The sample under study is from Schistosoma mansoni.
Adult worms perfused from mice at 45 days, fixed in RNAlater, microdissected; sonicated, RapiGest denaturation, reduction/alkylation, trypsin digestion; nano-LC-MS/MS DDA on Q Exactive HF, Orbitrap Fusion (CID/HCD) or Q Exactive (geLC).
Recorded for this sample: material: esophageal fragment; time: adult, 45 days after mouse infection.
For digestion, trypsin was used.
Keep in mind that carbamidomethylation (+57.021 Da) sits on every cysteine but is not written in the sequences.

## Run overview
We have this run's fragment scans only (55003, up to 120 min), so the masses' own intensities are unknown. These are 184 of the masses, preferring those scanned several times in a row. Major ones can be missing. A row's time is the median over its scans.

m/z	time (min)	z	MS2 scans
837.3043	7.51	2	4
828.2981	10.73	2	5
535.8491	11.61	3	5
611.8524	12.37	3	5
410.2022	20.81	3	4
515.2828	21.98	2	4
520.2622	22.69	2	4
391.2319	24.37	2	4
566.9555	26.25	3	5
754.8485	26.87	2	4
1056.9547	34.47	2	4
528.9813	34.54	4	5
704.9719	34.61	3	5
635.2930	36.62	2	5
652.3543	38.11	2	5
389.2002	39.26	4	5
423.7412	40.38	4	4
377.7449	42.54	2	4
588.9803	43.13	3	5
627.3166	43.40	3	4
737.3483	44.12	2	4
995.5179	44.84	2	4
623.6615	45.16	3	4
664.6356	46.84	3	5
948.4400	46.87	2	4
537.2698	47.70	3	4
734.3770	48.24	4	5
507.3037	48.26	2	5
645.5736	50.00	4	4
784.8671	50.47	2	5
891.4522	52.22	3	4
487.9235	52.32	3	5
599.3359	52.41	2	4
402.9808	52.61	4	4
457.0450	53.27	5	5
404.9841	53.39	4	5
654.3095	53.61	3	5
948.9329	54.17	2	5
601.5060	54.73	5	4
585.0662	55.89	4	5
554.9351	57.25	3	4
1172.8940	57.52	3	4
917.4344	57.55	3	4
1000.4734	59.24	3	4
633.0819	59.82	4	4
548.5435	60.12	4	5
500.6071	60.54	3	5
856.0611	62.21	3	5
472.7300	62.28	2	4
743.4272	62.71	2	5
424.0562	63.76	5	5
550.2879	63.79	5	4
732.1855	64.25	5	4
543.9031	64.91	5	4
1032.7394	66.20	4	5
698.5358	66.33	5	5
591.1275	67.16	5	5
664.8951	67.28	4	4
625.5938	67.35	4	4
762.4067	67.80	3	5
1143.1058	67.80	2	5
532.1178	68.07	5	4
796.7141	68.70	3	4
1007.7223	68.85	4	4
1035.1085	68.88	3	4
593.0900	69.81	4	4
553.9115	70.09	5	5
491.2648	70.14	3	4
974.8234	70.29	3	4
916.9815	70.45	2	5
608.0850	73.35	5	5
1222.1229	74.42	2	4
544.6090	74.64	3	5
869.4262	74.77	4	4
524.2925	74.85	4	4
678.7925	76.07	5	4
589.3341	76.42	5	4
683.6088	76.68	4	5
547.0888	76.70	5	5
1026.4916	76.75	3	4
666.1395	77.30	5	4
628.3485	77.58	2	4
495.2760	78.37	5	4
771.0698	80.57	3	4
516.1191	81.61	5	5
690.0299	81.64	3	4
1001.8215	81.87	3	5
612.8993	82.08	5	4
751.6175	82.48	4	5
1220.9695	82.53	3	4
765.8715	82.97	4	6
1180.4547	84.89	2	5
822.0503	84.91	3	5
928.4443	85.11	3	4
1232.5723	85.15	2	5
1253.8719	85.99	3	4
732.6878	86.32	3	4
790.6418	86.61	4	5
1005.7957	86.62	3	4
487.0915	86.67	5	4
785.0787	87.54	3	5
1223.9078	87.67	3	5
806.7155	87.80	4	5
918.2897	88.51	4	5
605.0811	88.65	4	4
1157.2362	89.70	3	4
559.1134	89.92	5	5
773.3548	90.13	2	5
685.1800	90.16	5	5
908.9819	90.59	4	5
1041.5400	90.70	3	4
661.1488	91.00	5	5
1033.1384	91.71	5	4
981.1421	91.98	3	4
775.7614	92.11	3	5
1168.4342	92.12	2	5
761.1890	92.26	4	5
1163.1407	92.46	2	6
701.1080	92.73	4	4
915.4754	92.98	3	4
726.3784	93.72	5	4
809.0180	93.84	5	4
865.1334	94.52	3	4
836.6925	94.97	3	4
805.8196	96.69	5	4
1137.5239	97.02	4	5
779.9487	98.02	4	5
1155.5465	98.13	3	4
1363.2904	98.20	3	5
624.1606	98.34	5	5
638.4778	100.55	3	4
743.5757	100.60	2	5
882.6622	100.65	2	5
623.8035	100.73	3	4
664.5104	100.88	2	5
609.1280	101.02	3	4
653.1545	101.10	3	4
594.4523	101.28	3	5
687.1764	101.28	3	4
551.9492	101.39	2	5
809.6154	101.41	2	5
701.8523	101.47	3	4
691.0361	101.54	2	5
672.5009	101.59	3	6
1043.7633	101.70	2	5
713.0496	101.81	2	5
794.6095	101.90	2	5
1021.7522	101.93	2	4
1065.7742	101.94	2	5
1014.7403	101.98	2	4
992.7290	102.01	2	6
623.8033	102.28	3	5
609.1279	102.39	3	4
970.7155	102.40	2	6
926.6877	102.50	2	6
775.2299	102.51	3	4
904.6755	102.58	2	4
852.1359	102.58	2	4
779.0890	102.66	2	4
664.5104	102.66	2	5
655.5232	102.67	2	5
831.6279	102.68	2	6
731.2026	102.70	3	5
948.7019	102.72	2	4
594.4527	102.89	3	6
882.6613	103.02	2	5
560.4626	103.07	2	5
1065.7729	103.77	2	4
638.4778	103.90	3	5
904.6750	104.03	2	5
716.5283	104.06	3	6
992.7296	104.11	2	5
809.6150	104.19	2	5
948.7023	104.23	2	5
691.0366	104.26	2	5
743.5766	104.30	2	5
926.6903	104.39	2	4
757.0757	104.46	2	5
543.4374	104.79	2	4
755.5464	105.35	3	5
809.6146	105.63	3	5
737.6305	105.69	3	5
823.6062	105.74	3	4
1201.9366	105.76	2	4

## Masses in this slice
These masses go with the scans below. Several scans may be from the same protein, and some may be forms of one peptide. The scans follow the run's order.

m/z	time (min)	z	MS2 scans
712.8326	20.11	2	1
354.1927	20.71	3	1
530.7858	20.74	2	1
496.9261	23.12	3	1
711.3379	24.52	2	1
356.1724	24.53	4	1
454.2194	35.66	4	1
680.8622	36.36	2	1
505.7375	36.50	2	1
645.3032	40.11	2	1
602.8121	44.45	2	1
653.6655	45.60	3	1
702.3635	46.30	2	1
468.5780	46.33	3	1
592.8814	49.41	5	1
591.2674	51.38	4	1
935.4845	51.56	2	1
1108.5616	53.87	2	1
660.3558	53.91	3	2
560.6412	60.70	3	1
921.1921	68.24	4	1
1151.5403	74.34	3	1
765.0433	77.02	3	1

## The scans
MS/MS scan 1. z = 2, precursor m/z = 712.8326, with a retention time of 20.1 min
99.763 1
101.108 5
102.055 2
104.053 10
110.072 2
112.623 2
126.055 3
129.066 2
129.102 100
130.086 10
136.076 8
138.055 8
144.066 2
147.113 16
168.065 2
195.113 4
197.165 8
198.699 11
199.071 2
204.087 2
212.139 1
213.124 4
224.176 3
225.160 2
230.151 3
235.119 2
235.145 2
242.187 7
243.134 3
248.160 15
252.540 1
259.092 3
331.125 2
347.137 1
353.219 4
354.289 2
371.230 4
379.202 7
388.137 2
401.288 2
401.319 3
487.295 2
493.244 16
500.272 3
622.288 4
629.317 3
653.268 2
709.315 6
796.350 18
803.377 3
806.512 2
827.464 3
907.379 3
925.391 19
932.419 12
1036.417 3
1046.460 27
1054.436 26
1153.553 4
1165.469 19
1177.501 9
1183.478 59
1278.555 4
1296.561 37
Peak labels:
  147.113 y1 +K
  248.160 y2 +T
  379.202 y3 +M
  493.244 y4 +N
  622.288 y5 +E
  709.315 y6 +S
  796.350 y7 +S
  925.391 y8 +E
  1054.436 y9 +E
  1183.478 y10 +E
  1296.561 y11 +L
  242.187 b2 +KL
  371.230 b3 +E
  500.272 b4 +E
  629.317 b5 +E
  803.377 b7 +SS
  932.419 b8 +E
  1046.460 b9 +N
  1177.501 b10 +M
  1278.555 b11 +T
  129.102 y1-H2O
  130.086 y1-NH3
  230.151 y2-H2O
  907.379 y8-H2O
  1036.417 y9-H2O
  1165.469 y10-H2O
  224.176 b2-H2O
  225.160 b2-NH3
  353.219 b3-H2O
  101.108 a1
  243.134 internal LE
  259.092 internal EE
  331.125 internal SEN
  347.137 internal NMT
  388.137 internal EEE
  102.055 E immonium
  104.053 M immonium
Ranking: {"KLEEESSENMTK": "99%"}
Protein: Paramyosin (A0A3Q0KEE5)

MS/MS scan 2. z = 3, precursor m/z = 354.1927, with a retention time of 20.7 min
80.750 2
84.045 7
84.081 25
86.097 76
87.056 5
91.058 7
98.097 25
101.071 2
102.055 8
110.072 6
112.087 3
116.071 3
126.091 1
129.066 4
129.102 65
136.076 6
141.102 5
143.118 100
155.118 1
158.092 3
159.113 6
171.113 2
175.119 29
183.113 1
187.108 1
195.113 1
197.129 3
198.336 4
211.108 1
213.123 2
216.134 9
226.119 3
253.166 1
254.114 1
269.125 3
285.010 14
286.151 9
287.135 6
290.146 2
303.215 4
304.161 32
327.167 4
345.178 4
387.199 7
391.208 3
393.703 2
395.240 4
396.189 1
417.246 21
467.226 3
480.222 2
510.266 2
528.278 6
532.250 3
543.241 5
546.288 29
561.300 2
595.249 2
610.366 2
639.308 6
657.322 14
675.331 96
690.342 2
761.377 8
Peak labels:
  175.119 y1 +R
  304.161 y2 +E
  546.288 y4 +LE
  675.331 y5 +E
  171.113 b2 +AV
  158.092 y1-NH3
  286.151 y2-H2O
  287.135 y2-NH3
  528.278 y4-H2O
  657.322 y5-H2O
  141.102 b3-H2O++
  143.118 a2
  216.134 internal KS
  327.167 internal KSE-H2O
  345.178 internal KSE
  84.045 E-H2O immonium
  84.081 K-NH3 immonium
  86.097 L/I immonium
  102.055 E immonium
  112.087 R-NH3 immonium
Ranking: {"AVKSELEER": "70%", "AVKSEELER": "20%"}
Two adjacent residues could be the other way round.
Protein: Paramyosin (A0A3Q0KEE5), if the peptide is right

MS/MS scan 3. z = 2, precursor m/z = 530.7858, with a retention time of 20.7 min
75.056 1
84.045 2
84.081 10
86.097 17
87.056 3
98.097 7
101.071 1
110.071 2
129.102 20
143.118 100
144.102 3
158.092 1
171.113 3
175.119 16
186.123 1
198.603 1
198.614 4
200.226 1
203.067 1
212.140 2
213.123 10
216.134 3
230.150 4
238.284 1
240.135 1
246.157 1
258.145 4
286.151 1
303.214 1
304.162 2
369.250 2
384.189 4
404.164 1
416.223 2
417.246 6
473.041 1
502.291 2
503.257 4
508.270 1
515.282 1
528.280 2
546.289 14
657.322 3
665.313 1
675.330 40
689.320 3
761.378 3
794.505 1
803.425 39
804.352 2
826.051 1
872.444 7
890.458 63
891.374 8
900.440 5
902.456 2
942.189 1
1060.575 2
Peak labels:
  175.119 y1 +R
  304.162 y2 +E
  546.289 y4 +LE
  675.330 y5 +E
  803.425 y6 +K
  890.458 y7 +S
  171.113 b2 +AV
  258.145 b3 +S
  515.282 b5 +KE
  158.092 y1-NH3
  286.151 y2-H2O
  528.280 y4-H2O
  657.322 y5-H2O
  872.444 y7-H2O
  240.135 b3-H2O
  143.118 a2
  230.150 a3
  216.134 internal SK
  84.045 E-H2O immonium
  84.081 K-NH3 immonium
  86.097 L/I immonium
Ranking: {"AVSKELEER": "70%", "AVKSELEER": "5%", "none of these": "25%"}
Two adjacent residues could be the other way round.

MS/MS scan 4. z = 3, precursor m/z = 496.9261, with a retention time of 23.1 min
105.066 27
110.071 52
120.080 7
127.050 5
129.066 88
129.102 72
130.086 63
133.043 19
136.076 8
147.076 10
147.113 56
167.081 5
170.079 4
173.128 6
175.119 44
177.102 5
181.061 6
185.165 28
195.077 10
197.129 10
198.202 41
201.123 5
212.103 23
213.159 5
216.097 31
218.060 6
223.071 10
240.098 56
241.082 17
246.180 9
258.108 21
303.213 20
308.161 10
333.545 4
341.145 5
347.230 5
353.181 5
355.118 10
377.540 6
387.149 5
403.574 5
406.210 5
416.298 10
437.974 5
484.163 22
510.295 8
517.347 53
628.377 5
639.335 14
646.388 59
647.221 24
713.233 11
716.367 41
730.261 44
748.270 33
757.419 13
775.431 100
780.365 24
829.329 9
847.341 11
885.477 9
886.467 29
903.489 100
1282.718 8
Peak labels:
  175.119 y1 +R
  303.213 y2 +K
  416.298 y3 +I
  517.347 y4 +T
  646.388 y5 +E
  775.431 y6 +E
  903.489 y7 +Q
  258.108 b2 +EQ
  628.377 y5-H2O
  757.419 y6-H2O
  885.477 y7-H2O
  886.467 y7-NH3
  240.098 b2-H2O
  241.082 b2-NH3
  353.181 b3-H2O
  387.149 internal QEE
Ranking: {"EQISQQEETIKR": "99%"}
Protein: Paramyosin (A0A3Q0KEE5)

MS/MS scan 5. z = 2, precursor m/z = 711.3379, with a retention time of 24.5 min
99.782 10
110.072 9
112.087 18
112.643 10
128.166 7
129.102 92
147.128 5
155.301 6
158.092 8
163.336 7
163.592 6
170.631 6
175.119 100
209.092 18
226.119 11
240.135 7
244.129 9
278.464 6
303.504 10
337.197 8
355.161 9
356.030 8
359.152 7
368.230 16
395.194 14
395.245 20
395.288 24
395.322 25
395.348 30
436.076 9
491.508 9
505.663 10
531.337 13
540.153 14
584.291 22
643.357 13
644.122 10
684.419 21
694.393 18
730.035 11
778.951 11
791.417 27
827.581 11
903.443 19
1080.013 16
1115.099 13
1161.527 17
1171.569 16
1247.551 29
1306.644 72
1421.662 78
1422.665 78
Peak labels:
  175.119 y1 +R
  531.337 y4 +SLR
  791.417 y6 +ME
  1306.644 y10
  244.129 b2 +DK
  1247.551 b10
  158.092 y1-NH3
  643.357 y5-NH3
  903.443 y7-NH3
  1161.527 y9-NH3
  226.119 b2-H2O
  355.161 b3-H2O
  1421.662 parent
  112.087 R-NH3 immonium
  1422.665 parent 13C
Ranking: {"DKEEEMESLRR": "99%"}
Protein: Paramyosin (A0A3Q0KEE5)

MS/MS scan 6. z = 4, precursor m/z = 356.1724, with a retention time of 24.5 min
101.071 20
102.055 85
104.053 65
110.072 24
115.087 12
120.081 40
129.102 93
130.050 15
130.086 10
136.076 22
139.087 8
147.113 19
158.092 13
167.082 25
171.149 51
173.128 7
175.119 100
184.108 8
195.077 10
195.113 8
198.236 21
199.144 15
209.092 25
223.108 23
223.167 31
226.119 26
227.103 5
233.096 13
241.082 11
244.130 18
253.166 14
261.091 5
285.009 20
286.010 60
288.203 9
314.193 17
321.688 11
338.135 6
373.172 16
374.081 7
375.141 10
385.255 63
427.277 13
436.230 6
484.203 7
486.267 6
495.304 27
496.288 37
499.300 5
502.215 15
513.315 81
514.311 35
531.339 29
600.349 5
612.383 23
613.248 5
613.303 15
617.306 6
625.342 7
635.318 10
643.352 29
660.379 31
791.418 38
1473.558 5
Same neutral mass as scan 5, in a different charge state and at about the same time. Recurring here: scan 5's b2, y1, y4 and y6.
Peak labels:
  175.119 y1 +R
  531.339 y4 +SLR
  660.379 y5 +E
  791.418 y6 +M
  244.130 b2 +DK
  373.172 b3 +E
  502.215 b4 +E
  158.092 y1-NH3
  314.193 y2-NH3
  427.277 y3-NH3
  514.311 y4-NH3
  643.352 y5-NH3
  321.688 y5-H2O++
  226.119 b2-H2O
  227.103 b2-NH3
  484.203 b4-H2O
  613.248 b5-H2O
  486.267 internal ESLR
  102.055 E immonium
  104.053 M immonium
Ranking: {"DKEEEMESLRR": "95%"}
Protein: Paramyosin (A0A3Q0KEE5)

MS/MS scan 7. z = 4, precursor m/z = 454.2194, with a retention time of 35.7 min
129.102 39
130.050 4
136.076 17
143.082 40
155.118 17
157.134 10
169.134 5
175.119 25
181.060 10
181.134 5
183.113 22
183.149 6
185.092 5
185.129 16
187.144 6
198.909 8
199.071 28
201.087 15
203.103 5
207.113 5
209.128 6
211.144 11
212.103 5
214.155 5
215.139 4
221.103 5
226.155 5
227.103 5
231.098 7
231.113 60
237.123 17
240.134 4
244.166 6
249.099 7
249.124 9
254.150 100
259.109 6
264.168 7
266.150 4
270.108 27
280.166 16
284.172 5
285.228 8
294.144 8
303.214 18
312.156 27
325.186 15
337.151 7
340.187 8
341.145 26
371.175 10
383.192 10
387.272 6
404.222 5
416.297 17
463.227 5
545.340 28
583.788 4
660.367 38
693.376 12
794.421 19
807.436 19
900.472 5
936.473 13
Peak labels:
  175.119 y1 +R
  303.214 y2 +K
  416.297 y3 +L
  545.340 y4 +E
  660.367 y5 +D
  807.436 y6 +F
  404.222 y6++
  936.473 y7 +E
  583.788 y9++ +TE
  264.168 y4-H2O++
  259.109 b2-H2O
  249.124 a2
Ranking: {"EFNEKTEEFDELKR": "99%"}
Protein: Paramyosin (A0A3Q0KEE5)

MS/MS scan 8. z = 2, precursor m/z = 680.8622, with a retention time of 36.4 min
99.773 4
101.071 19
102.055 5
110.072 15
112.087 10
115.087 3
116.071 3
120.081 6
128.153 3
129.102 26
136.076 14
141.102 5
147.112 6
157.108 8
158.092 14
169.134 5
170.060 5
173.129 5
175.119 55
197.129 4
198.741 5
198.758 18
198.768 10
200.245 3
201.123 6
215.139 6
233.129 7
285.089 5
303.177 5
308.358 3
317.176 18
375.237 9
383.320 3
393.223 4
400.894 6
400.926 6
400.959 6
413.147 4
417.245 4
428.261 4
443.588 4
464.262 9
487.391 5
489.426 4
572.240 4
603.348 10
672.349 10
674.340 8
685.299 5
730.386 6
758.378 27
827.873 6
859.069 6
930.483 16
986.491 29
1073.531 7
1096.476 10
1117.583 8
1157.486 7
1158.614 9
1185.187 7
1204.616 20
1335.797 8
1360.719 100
Peak labels:
  175.119 y1 +R
  375.237 y3 +SL
  603.348 y5 +VE
  1117.583 y10
  1204.616 y11 +S
  428.261 b4
  758.378 b7 +SNE
  986.491 b9 +VE
  1073.531 b10 +S
  157.108 y1-H2O
  158.092 y1-NH3
  730.386 a7
  672.349 parent-NH3++
  1360.719 parent
  102.055 E immonium
  112.087 R-NH3 immonium
Ranking: {"RSALSNEVESLR": "99%"}
Protein: Paramyosin (A0A3Q0KEE5)

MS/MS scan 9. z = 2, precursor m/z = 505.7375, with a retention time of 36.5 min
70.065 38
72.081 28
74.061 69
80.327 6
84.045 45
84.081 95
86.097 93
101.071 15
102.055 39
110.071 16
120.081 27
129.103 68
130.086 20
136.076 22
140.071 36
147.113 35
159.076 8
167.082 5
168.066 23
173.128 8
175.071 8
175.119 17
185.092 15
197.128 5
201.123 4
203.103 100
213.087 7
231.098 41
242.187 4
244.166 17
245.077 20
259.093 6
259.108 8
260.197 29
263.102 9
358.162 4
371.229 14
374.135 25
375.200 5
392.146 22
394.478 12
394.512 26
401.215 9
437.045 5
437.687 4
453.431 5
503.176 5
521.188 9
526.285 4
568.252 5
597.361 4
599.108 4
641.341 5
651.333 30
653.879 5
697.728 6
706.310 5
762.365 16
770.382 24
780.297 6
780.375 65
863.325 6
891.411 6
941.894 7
Peak labels:
  147.113 y1 +K
  260.197 y2 +L
  651.333 y5 +FDE
  780.375 y6 +E
  231.098 b2 +TE
  129.103 y1-H2O
  130.086 y1-NH3
  242.187 y2-H2O
  371.229 y3-H2O
  762.365 y6-H2O
  891.411 y7-H2O
  213.087 b2-H2O
  74.061 a1
  203.103 a2
  245.077 internal DE
  259.093 internal EE
  263.102 internal FD
  358.162 internal DEL
  374.135 internal EFD-H2O
  392.146 internal EFD
  521.188 internal EEFD
  84.045 E-H2O immonium
  84.081 K-NH3 immonium
  86.097 L/I immonium
  102.055 E immonium
  120.081 F immonium
Ranking: {"TEEFDELK": "99%"}
Protein: Paramyosin (A0A3Q0KEE5)

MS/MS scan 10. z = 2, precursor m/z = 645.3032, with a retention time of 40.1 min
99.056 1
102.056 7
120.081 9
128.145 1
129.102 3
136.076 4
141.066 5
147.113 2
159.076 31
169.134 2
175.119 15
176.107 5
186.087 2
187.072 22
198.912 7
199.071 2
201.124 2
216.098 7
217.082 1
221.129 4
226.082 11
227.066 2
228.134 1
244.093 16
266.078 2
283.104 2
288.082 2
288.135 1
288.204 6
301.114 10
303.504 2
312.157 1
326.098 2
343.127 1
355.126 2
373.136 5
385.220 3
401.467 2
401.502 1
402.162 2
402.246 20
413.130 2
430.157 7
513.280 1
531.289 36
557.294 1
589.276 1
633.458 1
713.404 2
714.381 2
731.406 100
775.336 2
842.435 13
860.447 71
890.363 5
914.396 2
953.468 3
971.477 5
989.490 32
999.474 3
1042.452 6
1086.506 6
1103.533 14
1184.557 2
Peak labels:
  175.119 y1 +R
  288.204 y2 +L
  402.246 y3 +N
  531.289 y4 +E
  731.406 y6 +SL
  860.447 y7 +E
  989.490 y8 +E
  1103.533 y9 +N
  187.072 b2 +DA
  301.114 b3 +N
  430.157 b4 +E
  385.220 y3-NH3
  513.280 y4-H2O
  714.381 y6-NH3
  842.435 y7-H2O
  971.477 y8-H2O
  1086.506 y9-NH3
  283.104 b3-H2O
  413.130 b4-NH3
  159.076 a2
  402.162 a4
  186.087 internal AN
  199.071 internal ES-H2O
  201.124 internal SL
  216.098 internal NE-CO
  217.082 internal ES
  226.082 internal NE-H2O
  228.134 internal NL
  244.093 internal NE
  355.126 internal NEE-H2O
  373.136 internal NEE
  102.056 E immonium
Ranking: {"DANEESLENLR": "99%"}
Protein: Paramyosin (A0A3Q0KEE5)

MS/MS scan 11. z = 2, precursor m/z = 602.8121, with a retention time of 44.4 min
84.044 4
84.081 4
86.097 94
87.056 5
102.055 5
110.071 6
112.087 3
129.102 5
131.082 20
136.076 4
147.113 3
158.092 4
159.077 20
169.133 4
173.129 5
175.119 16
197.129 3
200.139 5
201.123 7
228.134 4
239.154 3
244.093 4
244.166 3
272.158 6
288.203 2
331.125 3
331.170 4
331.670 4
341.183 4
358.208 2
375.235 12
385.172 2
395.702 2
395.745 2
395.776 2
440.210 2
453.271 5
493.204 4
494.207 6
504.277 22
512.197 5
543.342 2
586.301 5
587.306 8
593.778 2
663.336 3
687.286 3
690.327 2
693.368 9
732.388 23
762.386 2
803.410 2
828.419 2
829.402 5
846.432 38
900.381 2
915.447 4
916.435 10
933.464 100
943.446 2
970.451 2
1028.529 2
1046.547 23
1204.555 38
Relative to scan 8, this peptide measures about 156.10 Da lighter. The peaks in common include scan 8's y1 and y3. Moved by the same mass: scan 8's b4 to 272.158 (b3 here).
Peak labels:
  175.119 y1 +R
  288.203 y2 +L
  375.235 y3 +S
  504.277 y4 +E
  732.388 y6 +EV
  846.432 y7 +N
  933.464 y8 +S
  1046.547 y9 +L
  159.077 b2 +SA
  272.158 b3 +L
  158.092 y1-NH3
  358.208 y3-NH3
  828.419 y7-H2O
  829.402 y7-NH3
  915.447 y8-H2O
  916.435 y8-NH3
  1028.529 y9-H2O
  341.183 b4-H2O
  131.082 a2
  244.166 a3
  173.129 internal LS-CO
  201.123 internal LS
  244.093 internal NE
  331.125 internal SNE
  84.044 E-H2O immonium
  86.097 L/I immonium
  87.056 N immonium
  102.055 E immonium
  112.087 R-NH3 immonium
Ranking: {"SALSNEVESLR": "99%"}
Protein: Paramyosin (A0A3Q0KEE5)

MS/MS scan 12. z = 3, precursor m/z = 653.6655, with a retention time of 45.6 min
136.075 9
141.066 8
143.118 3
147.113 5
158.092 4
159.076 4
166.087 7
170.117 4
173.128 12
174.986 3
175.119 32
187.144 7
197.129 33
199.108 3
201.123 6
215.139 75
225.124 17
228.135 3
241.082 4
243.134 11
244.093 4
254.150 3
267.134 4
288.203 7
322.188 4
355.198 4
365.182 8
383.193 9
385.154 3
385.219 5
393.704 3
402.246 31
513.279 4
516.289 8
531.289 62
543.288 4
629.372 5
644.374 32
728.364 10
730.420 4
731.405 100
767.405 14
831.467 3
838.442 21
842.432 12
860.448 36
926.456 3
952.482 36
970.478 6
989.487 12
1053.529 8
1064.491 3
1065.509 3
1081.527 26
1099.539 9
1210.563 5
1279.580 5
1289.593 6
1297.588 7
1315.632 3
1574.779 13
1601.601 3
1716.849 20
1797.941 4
Compared with scan 10, this peptide measures about 669.38 Da heavier. The peaks in common include scan 10's y1, y2, y3, y4, y6, y7 and y8. Moved by the same mass: that scan's b4 to 1099.539 (b10 here).
Peak labels:
  175.119 y1 +R
  288.203 y2 +L
  402.246 y3 +N
  531.289 y4 +E
  644.374 y5 +L
  731.405 y6 +S
  860.448 y7 +E
  989.487 y8 +E
  1289.593 y11 +DAN
  1716.849 y15
  243.134 b2 +EL
  1099.539 b10
  158.092 y1-NH3
  385.219 y3-NH3
  513.279 y4-H2O
  842.432 y7-H2O
  225.124 b2-H2O
  383.193 b4-H2O
  767.405 b7-H2O
  838.442 b8-H2O
  952.482 b9-H2O
  1081.527 b10-H2O
  1210.563 b11-H2O
  215.139 a2
  141.066 internal GT-H2O
  159.076 internal GT
  173.128 internal SL-CO
  201.123 internal SL
  228.135 internal NL
  244.093 internal NE
Ranking: {"ELGTIRDANEESLENLR": "99%"}
Protein: Paramyosin (A0A3Q0KEE5)

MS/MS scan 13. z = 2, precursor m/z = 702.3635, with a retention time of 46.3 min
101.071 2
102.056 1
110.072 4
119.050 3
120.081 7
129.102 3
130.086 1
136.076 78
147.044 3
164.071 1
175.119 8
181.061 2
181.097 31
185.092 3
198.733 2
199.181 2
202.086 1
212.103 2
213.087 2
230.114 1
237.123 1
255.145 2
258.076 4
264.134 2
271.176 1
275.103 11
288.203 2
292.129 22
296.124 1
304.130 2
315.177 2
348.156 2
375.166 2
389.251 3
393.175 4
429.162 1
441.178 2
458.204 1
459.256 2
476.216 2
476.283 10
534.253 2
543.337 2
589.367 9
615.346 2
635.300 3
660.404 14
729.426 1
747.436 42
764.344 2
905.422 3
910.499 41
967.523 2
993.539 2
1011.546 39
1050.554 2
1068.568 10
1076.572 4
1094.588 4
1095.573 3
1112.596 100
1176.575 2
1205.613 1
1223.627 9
Peak labels:
  175.119 y1 +R
  288.203 y2 +L
  389.251 y3 +T
  476.283 y4 +S
  589.367 y5 +L
  660.404 y6 +A
  747.436 y7 +S
  910.499 y8 +Y
  1011.546 y9 +T
  1112.596 y10 +T
  292.129 b2 +YQ
  393.175 b3 +T
  271.176 y2-NH3
  459.256 y4-NH3
  729.426 y7-H2O
  993.539 y9-H2O
  1094.588 y10-H2O
  1095.573 y10-NH3
  1223.627 y11-NH3
  275.103 b2-NH3
  375.166 b3-H2O
  476.216 b4-H2O
  264.134 a2
  212.103 internal QT-H2O
  230.114 internal QT
  101.071 Q immonium
  136.076 Y immonium
Ranking: {"YQTTYSALSTLR": "99%"}
Protein: Paramyosin (A0A3Q0KEE5)

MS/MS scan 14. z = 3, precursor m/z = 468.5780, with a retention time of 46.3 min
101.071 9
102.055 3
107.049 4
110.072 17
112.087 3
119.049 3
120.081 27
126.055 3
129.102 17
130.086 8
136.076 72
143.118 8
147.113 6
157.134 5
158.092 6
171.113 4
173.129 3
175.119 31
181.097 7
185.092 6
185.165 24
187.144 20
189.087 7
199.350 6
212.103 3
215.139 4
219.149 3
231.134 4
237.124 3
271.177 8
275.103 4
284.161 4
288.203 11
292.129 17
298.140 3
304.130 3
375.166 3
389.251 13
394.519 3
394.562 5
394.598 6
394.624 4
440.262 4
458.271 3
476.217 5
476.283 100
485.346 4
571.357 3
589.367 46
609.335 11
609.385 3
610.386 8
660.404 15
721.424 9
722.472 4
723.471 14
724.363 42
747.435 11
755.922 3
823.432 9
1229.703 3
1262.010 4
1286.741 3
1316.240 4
The same neutral mass as scan 13, at another charge and at about the same time. The peaks in common include that scan's b2, y1, y2, y3, y4, y5, y6 and y7.
Peak labels:
  175.119 y1 +R
  288.203 y2 +L
  389.251 y3 +T
  476.283 y4 +S
  589.367 y5 +L
  660.404 y6 +A
  747.435 y7 +S
  292.129 b2 +YQ
  158.092 y1-NH3
  271.177 y2-NH3
  458.271 y4-H2O
  571.357 y5-H2O
  275.103 b2-NH3
  375.166 b3-H2O
  476.217 b4-H2O
  187.144 internal TL-CO
  189.087 internal ST
  215.139 internal TL
  101.071 Q immonium
  112.087 R-NH3 immonium
  136.076 Y immonium
Ranking: {"YQTTYSALSTLR": "99%"}
Protein: Paramyosin (A0A3Q0KEE5)

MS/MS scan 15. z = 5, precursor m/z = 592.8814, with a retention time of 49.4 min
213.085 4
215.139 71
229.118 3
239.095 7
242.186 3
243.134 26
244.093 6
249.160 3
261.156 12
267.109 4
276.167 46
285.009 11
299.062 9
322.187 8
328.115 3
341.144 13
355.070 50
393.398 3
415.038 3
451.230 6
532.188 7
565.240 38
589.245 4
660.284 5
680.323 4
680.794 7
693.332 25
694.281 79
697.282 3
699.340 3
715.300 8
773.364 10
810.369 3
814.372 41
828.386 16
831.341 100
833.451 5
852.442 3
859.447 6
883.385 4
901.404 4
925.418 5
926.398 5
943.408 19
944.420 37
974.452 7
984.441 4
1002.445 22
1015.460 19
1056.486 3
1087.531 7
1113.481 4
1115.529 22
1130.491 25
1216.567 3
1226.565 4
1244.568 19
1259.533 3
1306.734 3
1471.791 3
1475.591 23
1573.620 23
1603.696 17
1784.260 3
Peak labels:
  276.167 y2 +TR
  565.240 y4 +CE
  694.281 y5 +E
  831.341 y6 +H
  944.420 y7 +L
  1015.460 y8 +A
  1130.491 y9 +D
  1259.533 y10 +E
  680.794 y11++ +T
  1475.591 y12 +D
  1603.696 y13 +K
  243.134 b2 +LE
  828.386 b7
  1056.486 b9 +LD
  1244.568 b11 +ST
  810.369 b7-H2O
  1226.565 b11-H2O
  215.139 a2
  229.118 internal LD
  242.186 internal LK
  267.109 internal HE
  322.187 internal ALH
  451.230 internal ALHE
Ranking: {"LEAERDNLDSTLKDTEDALHECETR": "90%"}
Protein: Paramyosin (A0A3Q0KEE5)

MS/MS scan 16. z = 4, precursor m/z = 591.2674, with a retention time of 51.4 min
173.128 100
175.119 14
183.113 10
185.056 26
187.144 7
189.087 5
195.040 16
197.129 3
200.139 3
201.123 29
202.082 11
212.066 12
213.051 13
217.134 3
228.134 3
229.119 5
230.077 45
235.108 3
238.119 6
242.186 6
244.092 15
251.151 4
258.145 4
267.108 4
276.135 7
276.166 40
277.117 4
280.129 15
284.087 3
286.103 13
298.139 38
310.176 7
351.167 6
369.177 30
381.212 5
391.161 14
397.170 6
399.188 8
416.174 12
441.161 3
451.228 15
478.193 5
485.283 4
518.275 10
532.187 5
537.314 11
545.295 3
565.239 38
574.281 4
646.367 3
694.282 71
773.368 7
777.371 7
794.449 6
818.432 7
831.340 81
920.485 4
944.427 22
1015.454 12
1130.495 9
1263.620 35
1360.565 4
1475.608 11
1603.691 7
Relative to scan 15, the neutral mass is about 598.33 Da lighter. The peaks in common include scan 15's y4, y5, y6, y7, y8, y9, y12 and y13.
Peak labels:
  175.119 y1 +R
  276.166 y2 +T
  565.239 y4 +CE
  694.282 y5 +E
  831.340 y6 +H
  416.174 y6++
  944.427 y7 +L
  1015.454 y8 +A
  1130.495 y9 +D
  1475.608 y12 +DTE
  1603.691 y13 +K
  230.077 b2 +DN
  212.066 b2-H2O
  213.051 b2-NH3
  441.161 b4-NH3
  202.082 a2
  189.087 internal ST
  200.139 internal NL-CO
  201.123 internal LD-CO
  228.134 internal NL
  229.119 internal LD
  242.186 internal LK
  251.151 internal LH
  267.108 internal HE
  451.228 internal ALHE
Ranking: {"DNLDSTLKDTEDALHECETR": "99%"}
Protein: Paramyosin (A0A3Q0KEE5)

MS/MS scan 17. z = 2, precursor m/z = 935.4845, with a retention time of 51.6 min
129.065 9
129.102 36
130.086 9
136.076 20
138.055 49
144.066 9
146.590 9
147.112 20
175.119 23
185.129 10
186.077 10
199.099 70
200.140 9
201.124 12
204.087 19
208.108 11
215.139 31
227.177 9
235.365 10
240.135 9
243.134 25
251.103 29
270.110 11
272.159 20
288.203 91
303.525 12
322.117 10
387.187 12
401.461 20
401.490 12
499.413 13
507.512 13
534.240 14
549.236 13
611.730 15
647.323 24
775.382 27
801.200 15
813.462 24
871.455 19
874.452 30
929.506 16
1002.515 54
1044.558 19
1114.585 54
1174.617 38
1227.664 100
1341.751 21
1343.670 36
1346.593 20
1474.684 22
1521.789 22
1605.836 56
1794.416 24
Peak labels:
  147.112 y1 +K
  534.240 y4 +EEE
  647.323 y5 +L
  775.382 y6 +Q
  874.452 y7 +V
  1002.515 y8 +Q
  1343.670 y11 +NNL
  243.134 b2 +LE
  129.102 y1-H2O
  130.086 y1-NH3
  387.187 y3-H2O
  215.139 a2
  272.159 a3
Ranking: {"LEGNINNLQVQLEEEK": "99%"}
Protein: Paramyosin (A0A3Q0KEE5)

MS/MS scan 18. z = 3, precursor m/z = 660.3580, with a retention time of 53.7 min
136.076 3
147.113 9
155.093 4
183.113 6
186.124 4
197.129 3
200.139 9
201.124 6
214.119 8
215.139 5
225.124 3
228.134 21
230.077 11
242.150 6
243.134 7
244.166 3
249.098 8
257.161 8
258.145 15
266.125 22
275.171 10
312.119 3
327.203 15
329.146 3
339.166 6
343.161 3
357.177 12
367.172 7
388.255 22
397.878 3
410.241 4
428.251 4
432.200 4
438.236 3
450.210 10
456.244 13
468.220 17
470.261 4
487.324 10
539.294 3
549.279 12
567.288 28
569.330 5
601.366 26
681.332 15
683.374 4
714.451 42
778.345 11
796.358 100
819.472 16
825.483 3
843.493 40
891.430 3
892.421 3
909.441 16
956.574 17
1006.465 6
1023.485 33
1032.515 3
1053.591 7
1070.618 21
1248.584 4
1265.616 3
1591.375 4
Peak labels:
  147.113 y1 +K
  275.171 y2 +Q
  388.255 y3 +L
  487.324 y4 +V
  244.166 y4++
  601.366 y5 +N
  714.451 y6 +I
  843.493 y7 +E
  956.574 y8 +L
  1070.618 y9 +N
  266.125 b2 +HQ
  367.172 b3 +T
  468.220 b4 +T
  567.288 b5 +V
  681.332 b6 +N
  796.358 b7 +D
  909.441 b8 +L
  1023.485 b9 +N
  1265.616 b11 +LE
  257.161 y2-H2O
  258.145 y2-NH3
  825.483 y7-H2O
  1053.591 y9-NH3
  249.098 b2-NH3
  450.210 b4-H2O
  549.279 b5-H2O
  778.345 b7-H2O
  891.430 b8-H2O
  892.421 b8-NH3
  1006.465 b9-NH3
  1248.584 b11-NH3
  539.294 a5
  183.113 internal TV-H2O
  186.124 internal VN-CO
  200.139 internal LN-CO
  201.124 internal TV
  214.119 internal VN
  215.139 internal LE-CO
  225.124 internal LE-H2O
  228.134 internal LN
  230.077 internal ND
  242.150 internal LQ
  243.134 internal LE
  327.203 internal INV
  329.146 internal VND
  339.166 internal NLE-H2O
  343.161 internal NDL
  357.177 internal NLE
  456.244 internal DLNL
  470.261 internal LNLE
Ranking: {"HQTTVNDLNLEINVLQK": "99%"}
Protein: Paramyosin (A0A3Q0KEE5)

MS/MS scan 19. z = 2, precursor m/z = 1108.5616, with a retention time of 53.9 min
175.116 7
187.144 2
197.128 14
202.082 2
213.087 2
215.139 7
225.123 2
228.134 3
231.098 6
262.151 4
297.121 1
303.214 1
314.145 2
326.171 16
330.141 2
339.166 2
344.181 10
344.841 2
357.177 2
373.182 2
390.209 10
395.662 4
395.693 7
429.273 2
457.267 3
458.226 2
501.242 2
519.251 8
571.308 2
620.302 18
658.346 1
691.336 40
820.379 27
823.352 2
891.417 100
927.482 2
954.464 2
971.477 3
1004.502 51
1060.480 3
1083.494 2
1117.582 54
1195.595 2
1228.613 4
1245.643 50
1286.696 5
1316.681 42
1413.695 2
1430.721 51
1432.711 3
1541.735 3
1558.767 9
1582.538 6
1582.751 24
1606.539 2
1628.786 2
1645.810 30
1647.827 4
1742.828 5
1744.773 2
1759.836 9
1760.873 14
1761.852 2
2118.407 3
Peak labels:
  175.116 y1 +R
  262.151 y2 +S
  390.209 y3 +Q
  519.251 y4 +E
  620.302 y5 +T
  691.336 y6 +A
  820.379 y7 +E
  891.417 y8 +A
  1004.502 y9 +I
  1117.582 y10 +L
  1245.643 y11 +Q
  1316.681 y12 +A
  1430.721 y13 +N
  1558.767 y14 +Q
  1645.810 y15 +S
  215.139 b2 +IT
  344.181 b3 +E
  457.267 b4 +L
  571.308 b5 +N
  658.346 b6 +S
  971.477 b9 +QNA
  373.182 y3-NH3
  501.242 y4-H2O
  1228.613 y11-NH3
  1413.695 y13-NH3
  1628.786 y15-NH3
  1742.828 y16-NH3
  197.128 b2-H2O
  326.171 b3-H2O
  1195.595 b11-NH3
  187.144 a2
  429.273 a4
  202.082 internal NS
  213.087 internal TE-H2O
  228.134 internal LN
  231.098 internal TE
  314.145 internal QNA
  330.141 internal NSQ
  339.166 internal ELN-H2O
  357.177 internal ELN
  458.226 internal TELN
Ranking: {"ITELNSQNAQLIAEATEQSR": "99%"}
Protein: Paramyosin (A0A3Q0KEE5)

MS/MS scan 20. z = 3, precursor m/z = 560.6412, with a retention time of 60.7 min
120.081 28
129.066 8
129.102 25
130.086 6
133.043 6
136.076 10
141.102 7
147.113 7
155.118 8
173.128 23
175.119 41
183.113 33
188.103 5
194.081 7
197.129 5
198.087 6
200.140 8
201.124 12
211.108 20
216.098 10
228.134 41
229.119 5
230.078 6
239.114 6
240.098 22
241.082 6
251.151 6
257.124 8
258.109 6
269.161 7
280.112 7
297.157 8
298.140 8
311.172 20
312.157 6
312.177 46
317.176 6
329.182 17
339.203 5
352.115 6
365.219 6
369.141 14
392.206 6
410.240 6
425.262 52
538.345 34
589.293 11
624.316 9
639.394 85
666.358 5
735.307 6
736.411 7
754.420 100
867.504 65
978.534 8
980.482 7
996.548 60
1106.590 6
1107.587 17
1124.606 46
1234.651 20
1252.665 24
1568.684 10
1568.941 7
Peak labels:
  175.119 y1 +R
  312.177 y2 +H
  425.262 y3 +I
  538.345 y4 +L
  639.394 y5 +T
  754.420 y6 +D
  867.504 y7 +L
  996.548 y8 +E
  1124.606 y9 +Q
  1252.665 y10 +Q
  228.134 b2 +LN
  329.182 b3 +T
  736.411 y6-H2O
  978.534 y8-H2O
  1106.590 y9-H2O
  1107.587 y9-NH3
  1234.651 y10-H2O
  211.108 b2-NH3
  311.172 b3-H2O
  312.157 b3-NH3
  410.240 b4-H2O
  666.358 b6-H2O
  200.140 a2
  173.128 internal TV-CO
  183.113 internal TV-H2O
  188.103 internal NT-CO
  198.087 internal NT-H2O
  201.124 internal TV
  216.098 internal NT
  229.119 internal LD
  240.098 internal QE-H2O
  251.151 internal IH
  257.124 internal QQ
  258.109 internal QE
Ranking: {"LNTVQQELDTLIHR": "99%"}
Protein: Paramyosin (A0A3Q0KEE5)

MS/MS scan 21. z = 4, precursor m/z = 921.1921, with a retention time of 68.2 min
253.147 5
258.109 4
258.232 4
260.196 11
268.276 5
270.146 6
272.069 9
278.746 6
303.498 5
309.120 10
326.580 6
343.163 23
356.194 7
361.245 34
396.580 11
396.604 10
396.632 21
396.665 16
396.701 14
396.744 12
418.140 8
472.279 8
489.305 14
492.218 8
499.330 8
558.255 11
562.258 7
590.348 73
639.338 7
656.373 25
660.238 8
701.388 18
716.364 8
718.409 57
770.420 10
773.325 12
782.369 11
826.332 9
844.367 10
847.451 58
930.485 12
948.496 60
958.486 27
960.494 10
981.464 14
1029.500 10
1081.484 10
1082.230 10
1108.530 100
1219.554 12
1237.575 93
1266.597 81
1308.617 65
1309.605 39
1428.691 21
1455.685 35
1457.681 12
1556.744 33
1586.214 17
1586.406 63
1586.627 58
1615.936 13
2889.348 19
Peak labels:
  260.196 y2 +IK
  361.245 y3 +T
  489.305 y4 +Q
  590.348 y5 +T
  718.409 y6 +Q
  847.451 y7 +E
  948.496 y8 +T
  1108.530 y9 +C
  1237.575 y10 +E
  1308.617 y11 +A
  1455.685 y12 +F
  656.373 b6
  770.420 b7 +N
  1428.691 b12
  1556.744 b13 +Q
  472.279 y4-NH3
  701.388 y6-NH3
  930.485 y8-H2O
  1219.554 y10-H2O
  639.338 b6-NH3
  258.109 internal QE
  343.163 internal LDN
  356.194 internal NQL
  418.140 internal CQE
Ranking: {"TKNQLANQCQEIQSQLDNLFAECTEQTQTIK": "99%"}
Protein: Paramyosin (A0A3Q0KEE5)
Likely also present: SPPTGYILEYCTLPSTGYEPTTWK [z=3] - b7 716.364, b9 958.486, y8 981.464, y11 1266.597

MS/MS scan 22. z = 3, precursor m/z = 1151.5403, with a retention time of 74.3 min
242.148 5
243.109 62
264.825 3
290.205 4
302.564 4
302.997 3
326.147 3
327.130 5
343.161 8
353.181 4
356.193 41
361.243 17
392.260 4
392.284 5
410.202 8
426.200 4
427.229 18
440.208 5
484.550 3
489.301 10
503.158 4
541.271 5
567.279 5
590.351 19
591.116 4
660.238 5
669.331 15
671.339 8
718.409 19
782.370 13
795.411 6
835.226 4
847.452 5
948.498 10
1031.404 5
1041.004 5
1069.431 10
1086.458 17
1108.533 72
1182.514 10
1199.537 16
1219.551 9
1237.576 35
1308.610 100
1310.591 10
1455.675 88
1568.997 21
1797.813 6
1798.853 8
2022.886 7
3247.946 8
Against scan 21, the neutral mass is about 229.14 Da lighter. Shared peaks include that scan's y5, y6, y7, y8, y9, y10, y11 and y12. Moved by the same mass: that scan's b6 to 427.229 (b4 here), b7 to 541.271 (b5 here), b12 to 1199.537 (b10 here).
Peak labels:
  361.243 y3 +TIK
  489.301 y4 +Q
  590.351 y5 +T
  718.409 y6 +Q
  847.452 y7 +E
  948.498 y8 +T
  1108.533 y9 +C
  1237.576 y10 +E
  1308.610 y11 +A
  1455.675 y12 +F
  1797.813 y15 +DNL
  243.109 b2 +NQ
  356.193 b3 +L
  427.229 b4 +A
  541.271 b5 +N
  669.331 b6 +Q
  1086.458 b9 +CQE
  1199.537 b10 +I
  1219.551 y10-H2O
  410.202 b4-NH3
  1069.431 b9-NH3
  1182.514 b10-NH3
  242.148 internal QL
  343.161 internal LDN
Ranking: {"NQLANQCQEIQSQLDNLFAECTEQTQTIK": "99%"}
Protein: Paramyosin (A0A3Q0KEE5)

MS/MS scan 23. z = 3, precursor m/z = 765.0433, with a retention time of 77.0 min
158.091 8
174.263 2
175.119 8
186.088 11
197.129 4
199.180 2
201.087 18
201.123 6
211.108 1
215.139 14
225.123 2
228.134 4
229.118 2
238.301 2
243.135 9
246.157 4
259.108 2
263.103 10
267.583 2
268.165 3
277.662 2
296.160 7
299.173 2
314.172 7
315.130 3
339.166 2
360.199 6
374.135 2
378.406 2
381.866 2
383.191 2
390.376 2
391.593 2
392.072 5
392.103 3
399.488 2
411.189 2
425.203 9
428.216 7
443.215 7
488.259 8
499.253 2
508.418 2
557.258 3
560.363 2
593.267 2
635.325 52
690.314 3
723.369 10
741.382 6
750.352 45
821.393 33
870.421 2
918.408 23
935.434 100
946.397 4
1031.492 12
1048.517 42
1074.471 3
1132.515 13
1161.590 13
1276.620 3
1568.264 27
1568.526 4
Peak labels:
  175.119 y1 +R
  246.157 y2 +A
  360.199 y3 +N
  488.259 y4 +Q
  635.325 y5 +F
  750.352 y6 +D
  821.393 y7 +A
  935.434 y8 +N
  1048.517 y9 +L
  1276.620 y11 +DI
  243.135 b2 +EL
  314.172 b3 +A
  443.215 b4 +E
  741.382 b7 +INA
  870.421 b8 +E
  1132.515 b10 +FD
  158.091 y1-NH3
  918.408 y8-NH3
  1031.492 y9-NH3
  225.123 b2-H2O
  296.160 b3-H2O
  425.203 b4-H2O
  723.369 b7-H2O
  215.139 a2
  186.088 internal NA
  201.087 internal AE
  201.123 internal DI-CO
  228.134 internal IN
  229.118 internal DI
  263.103 internal FD
  299.173 internal INA
  315.130 internal NAE
  428.216 internal AEIN
Ranking: {"ELAEINAEFDILNADFQNAR": "99%"}
Protein: Paramyosin (A0A3Q0KEE5)

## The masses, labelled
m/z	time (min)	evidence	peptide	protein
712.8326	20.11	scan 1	KLEEESSENMTK	Paramyosin (A0A3Q0KEE5)
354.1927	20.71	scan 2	AVKSELEER (uncertain)	Paramyosin (A0A3Q0KEE5), if the peptide is right
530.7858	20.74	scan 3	AVSKELEER (uncertain)	-
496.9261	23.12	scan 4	EQISQQEETIKR	Paramyosin (A0A3Q0KEE5)
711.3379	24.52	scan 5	DKEEEMESLRR	Paramyosin (A0A3Q0KEE5)
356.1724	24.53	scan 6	DKEEEMESLRR	Paramyosin (A0A3Q0KEE5)
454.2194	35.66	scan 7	EFNEKTEEFDELKR	Paramyosin (A0A3Q0KEE5)
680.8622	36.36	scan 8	RSALSNEVESLR	Paramyosin (A0A3Q0KEE5)
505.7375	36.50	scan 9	TEEFDELK	Paramyosin (A0A3Q0KEE5)
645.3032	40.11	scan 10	DANEESLENLR	Paramyosin (A0A3Q0KEE5)
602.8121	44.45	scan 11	SALSNEVESLR	Paramyosin (A0A3Q0KEE5)
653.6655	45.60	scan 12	ELGTIRDANEESLENLR	Paramyosin (A0A3Q0KEE5)
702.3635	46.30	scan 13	YQTTYSALSTLR	Paramyosin (A0A3Q0KEE5)
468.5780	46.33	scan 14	YQTTYSALSTLR	Paramyosin (A0A3Q0KEE5)
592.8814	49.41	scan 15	LEAERDNLDSTLKDTEDALHECETR	Paramyosin (A0A3Q0KEE5)
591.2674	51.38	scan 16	DNLDSTLKDTEDALHECETR	Paramyosin (A0A3Q0KEE5)
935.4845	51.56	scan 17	LEGNINNLQVQLEEEK	Paramyosin (A0A3Q0KEE5)
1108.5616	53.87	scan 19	ITELNSQNAQLIAEATEQSR	Paramyosin (A0A3Q0KEE5)
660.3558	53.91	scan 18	HQTTVNDLNLEINVLQK	Paramyosin (A0A3Q0KEE5)
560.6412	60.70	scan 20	LNTVQQELDTLIHR	Paramyosin (A0A3Q0KEE5)
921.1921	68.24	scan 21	TKNQLANQCQEIQSQLDNLFAECTEQTQTIK	Paramyosin (A0A3Q0KEE5)
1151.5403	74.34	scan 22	NQLANQCQEIQSQLDNLFAECTEQTQTIK	Paramyosin (A0A3Q0KEE5)
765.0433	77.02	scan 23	ELAEINAEFDILNADFQNAR	Paramyosin (A0A3Q0KEE5)

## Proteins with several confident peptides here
- Scans 1, 4, 5, 6, 7, 8, 9, 10, 11, 12, 13, 14, 15, 16, 17, 18, 19, 20, 21, 22 and 23: 19 peptides of Paramyosin (A0A3Q0KEE5). These scans cover residues 54-85, 96-112, 115-131, 189-208, 252-265, 297-310, 336-366, 452-488, 497-507, 538-553, 598-609 and 621-632 of its 932 residues. Scan 2 may belong here too.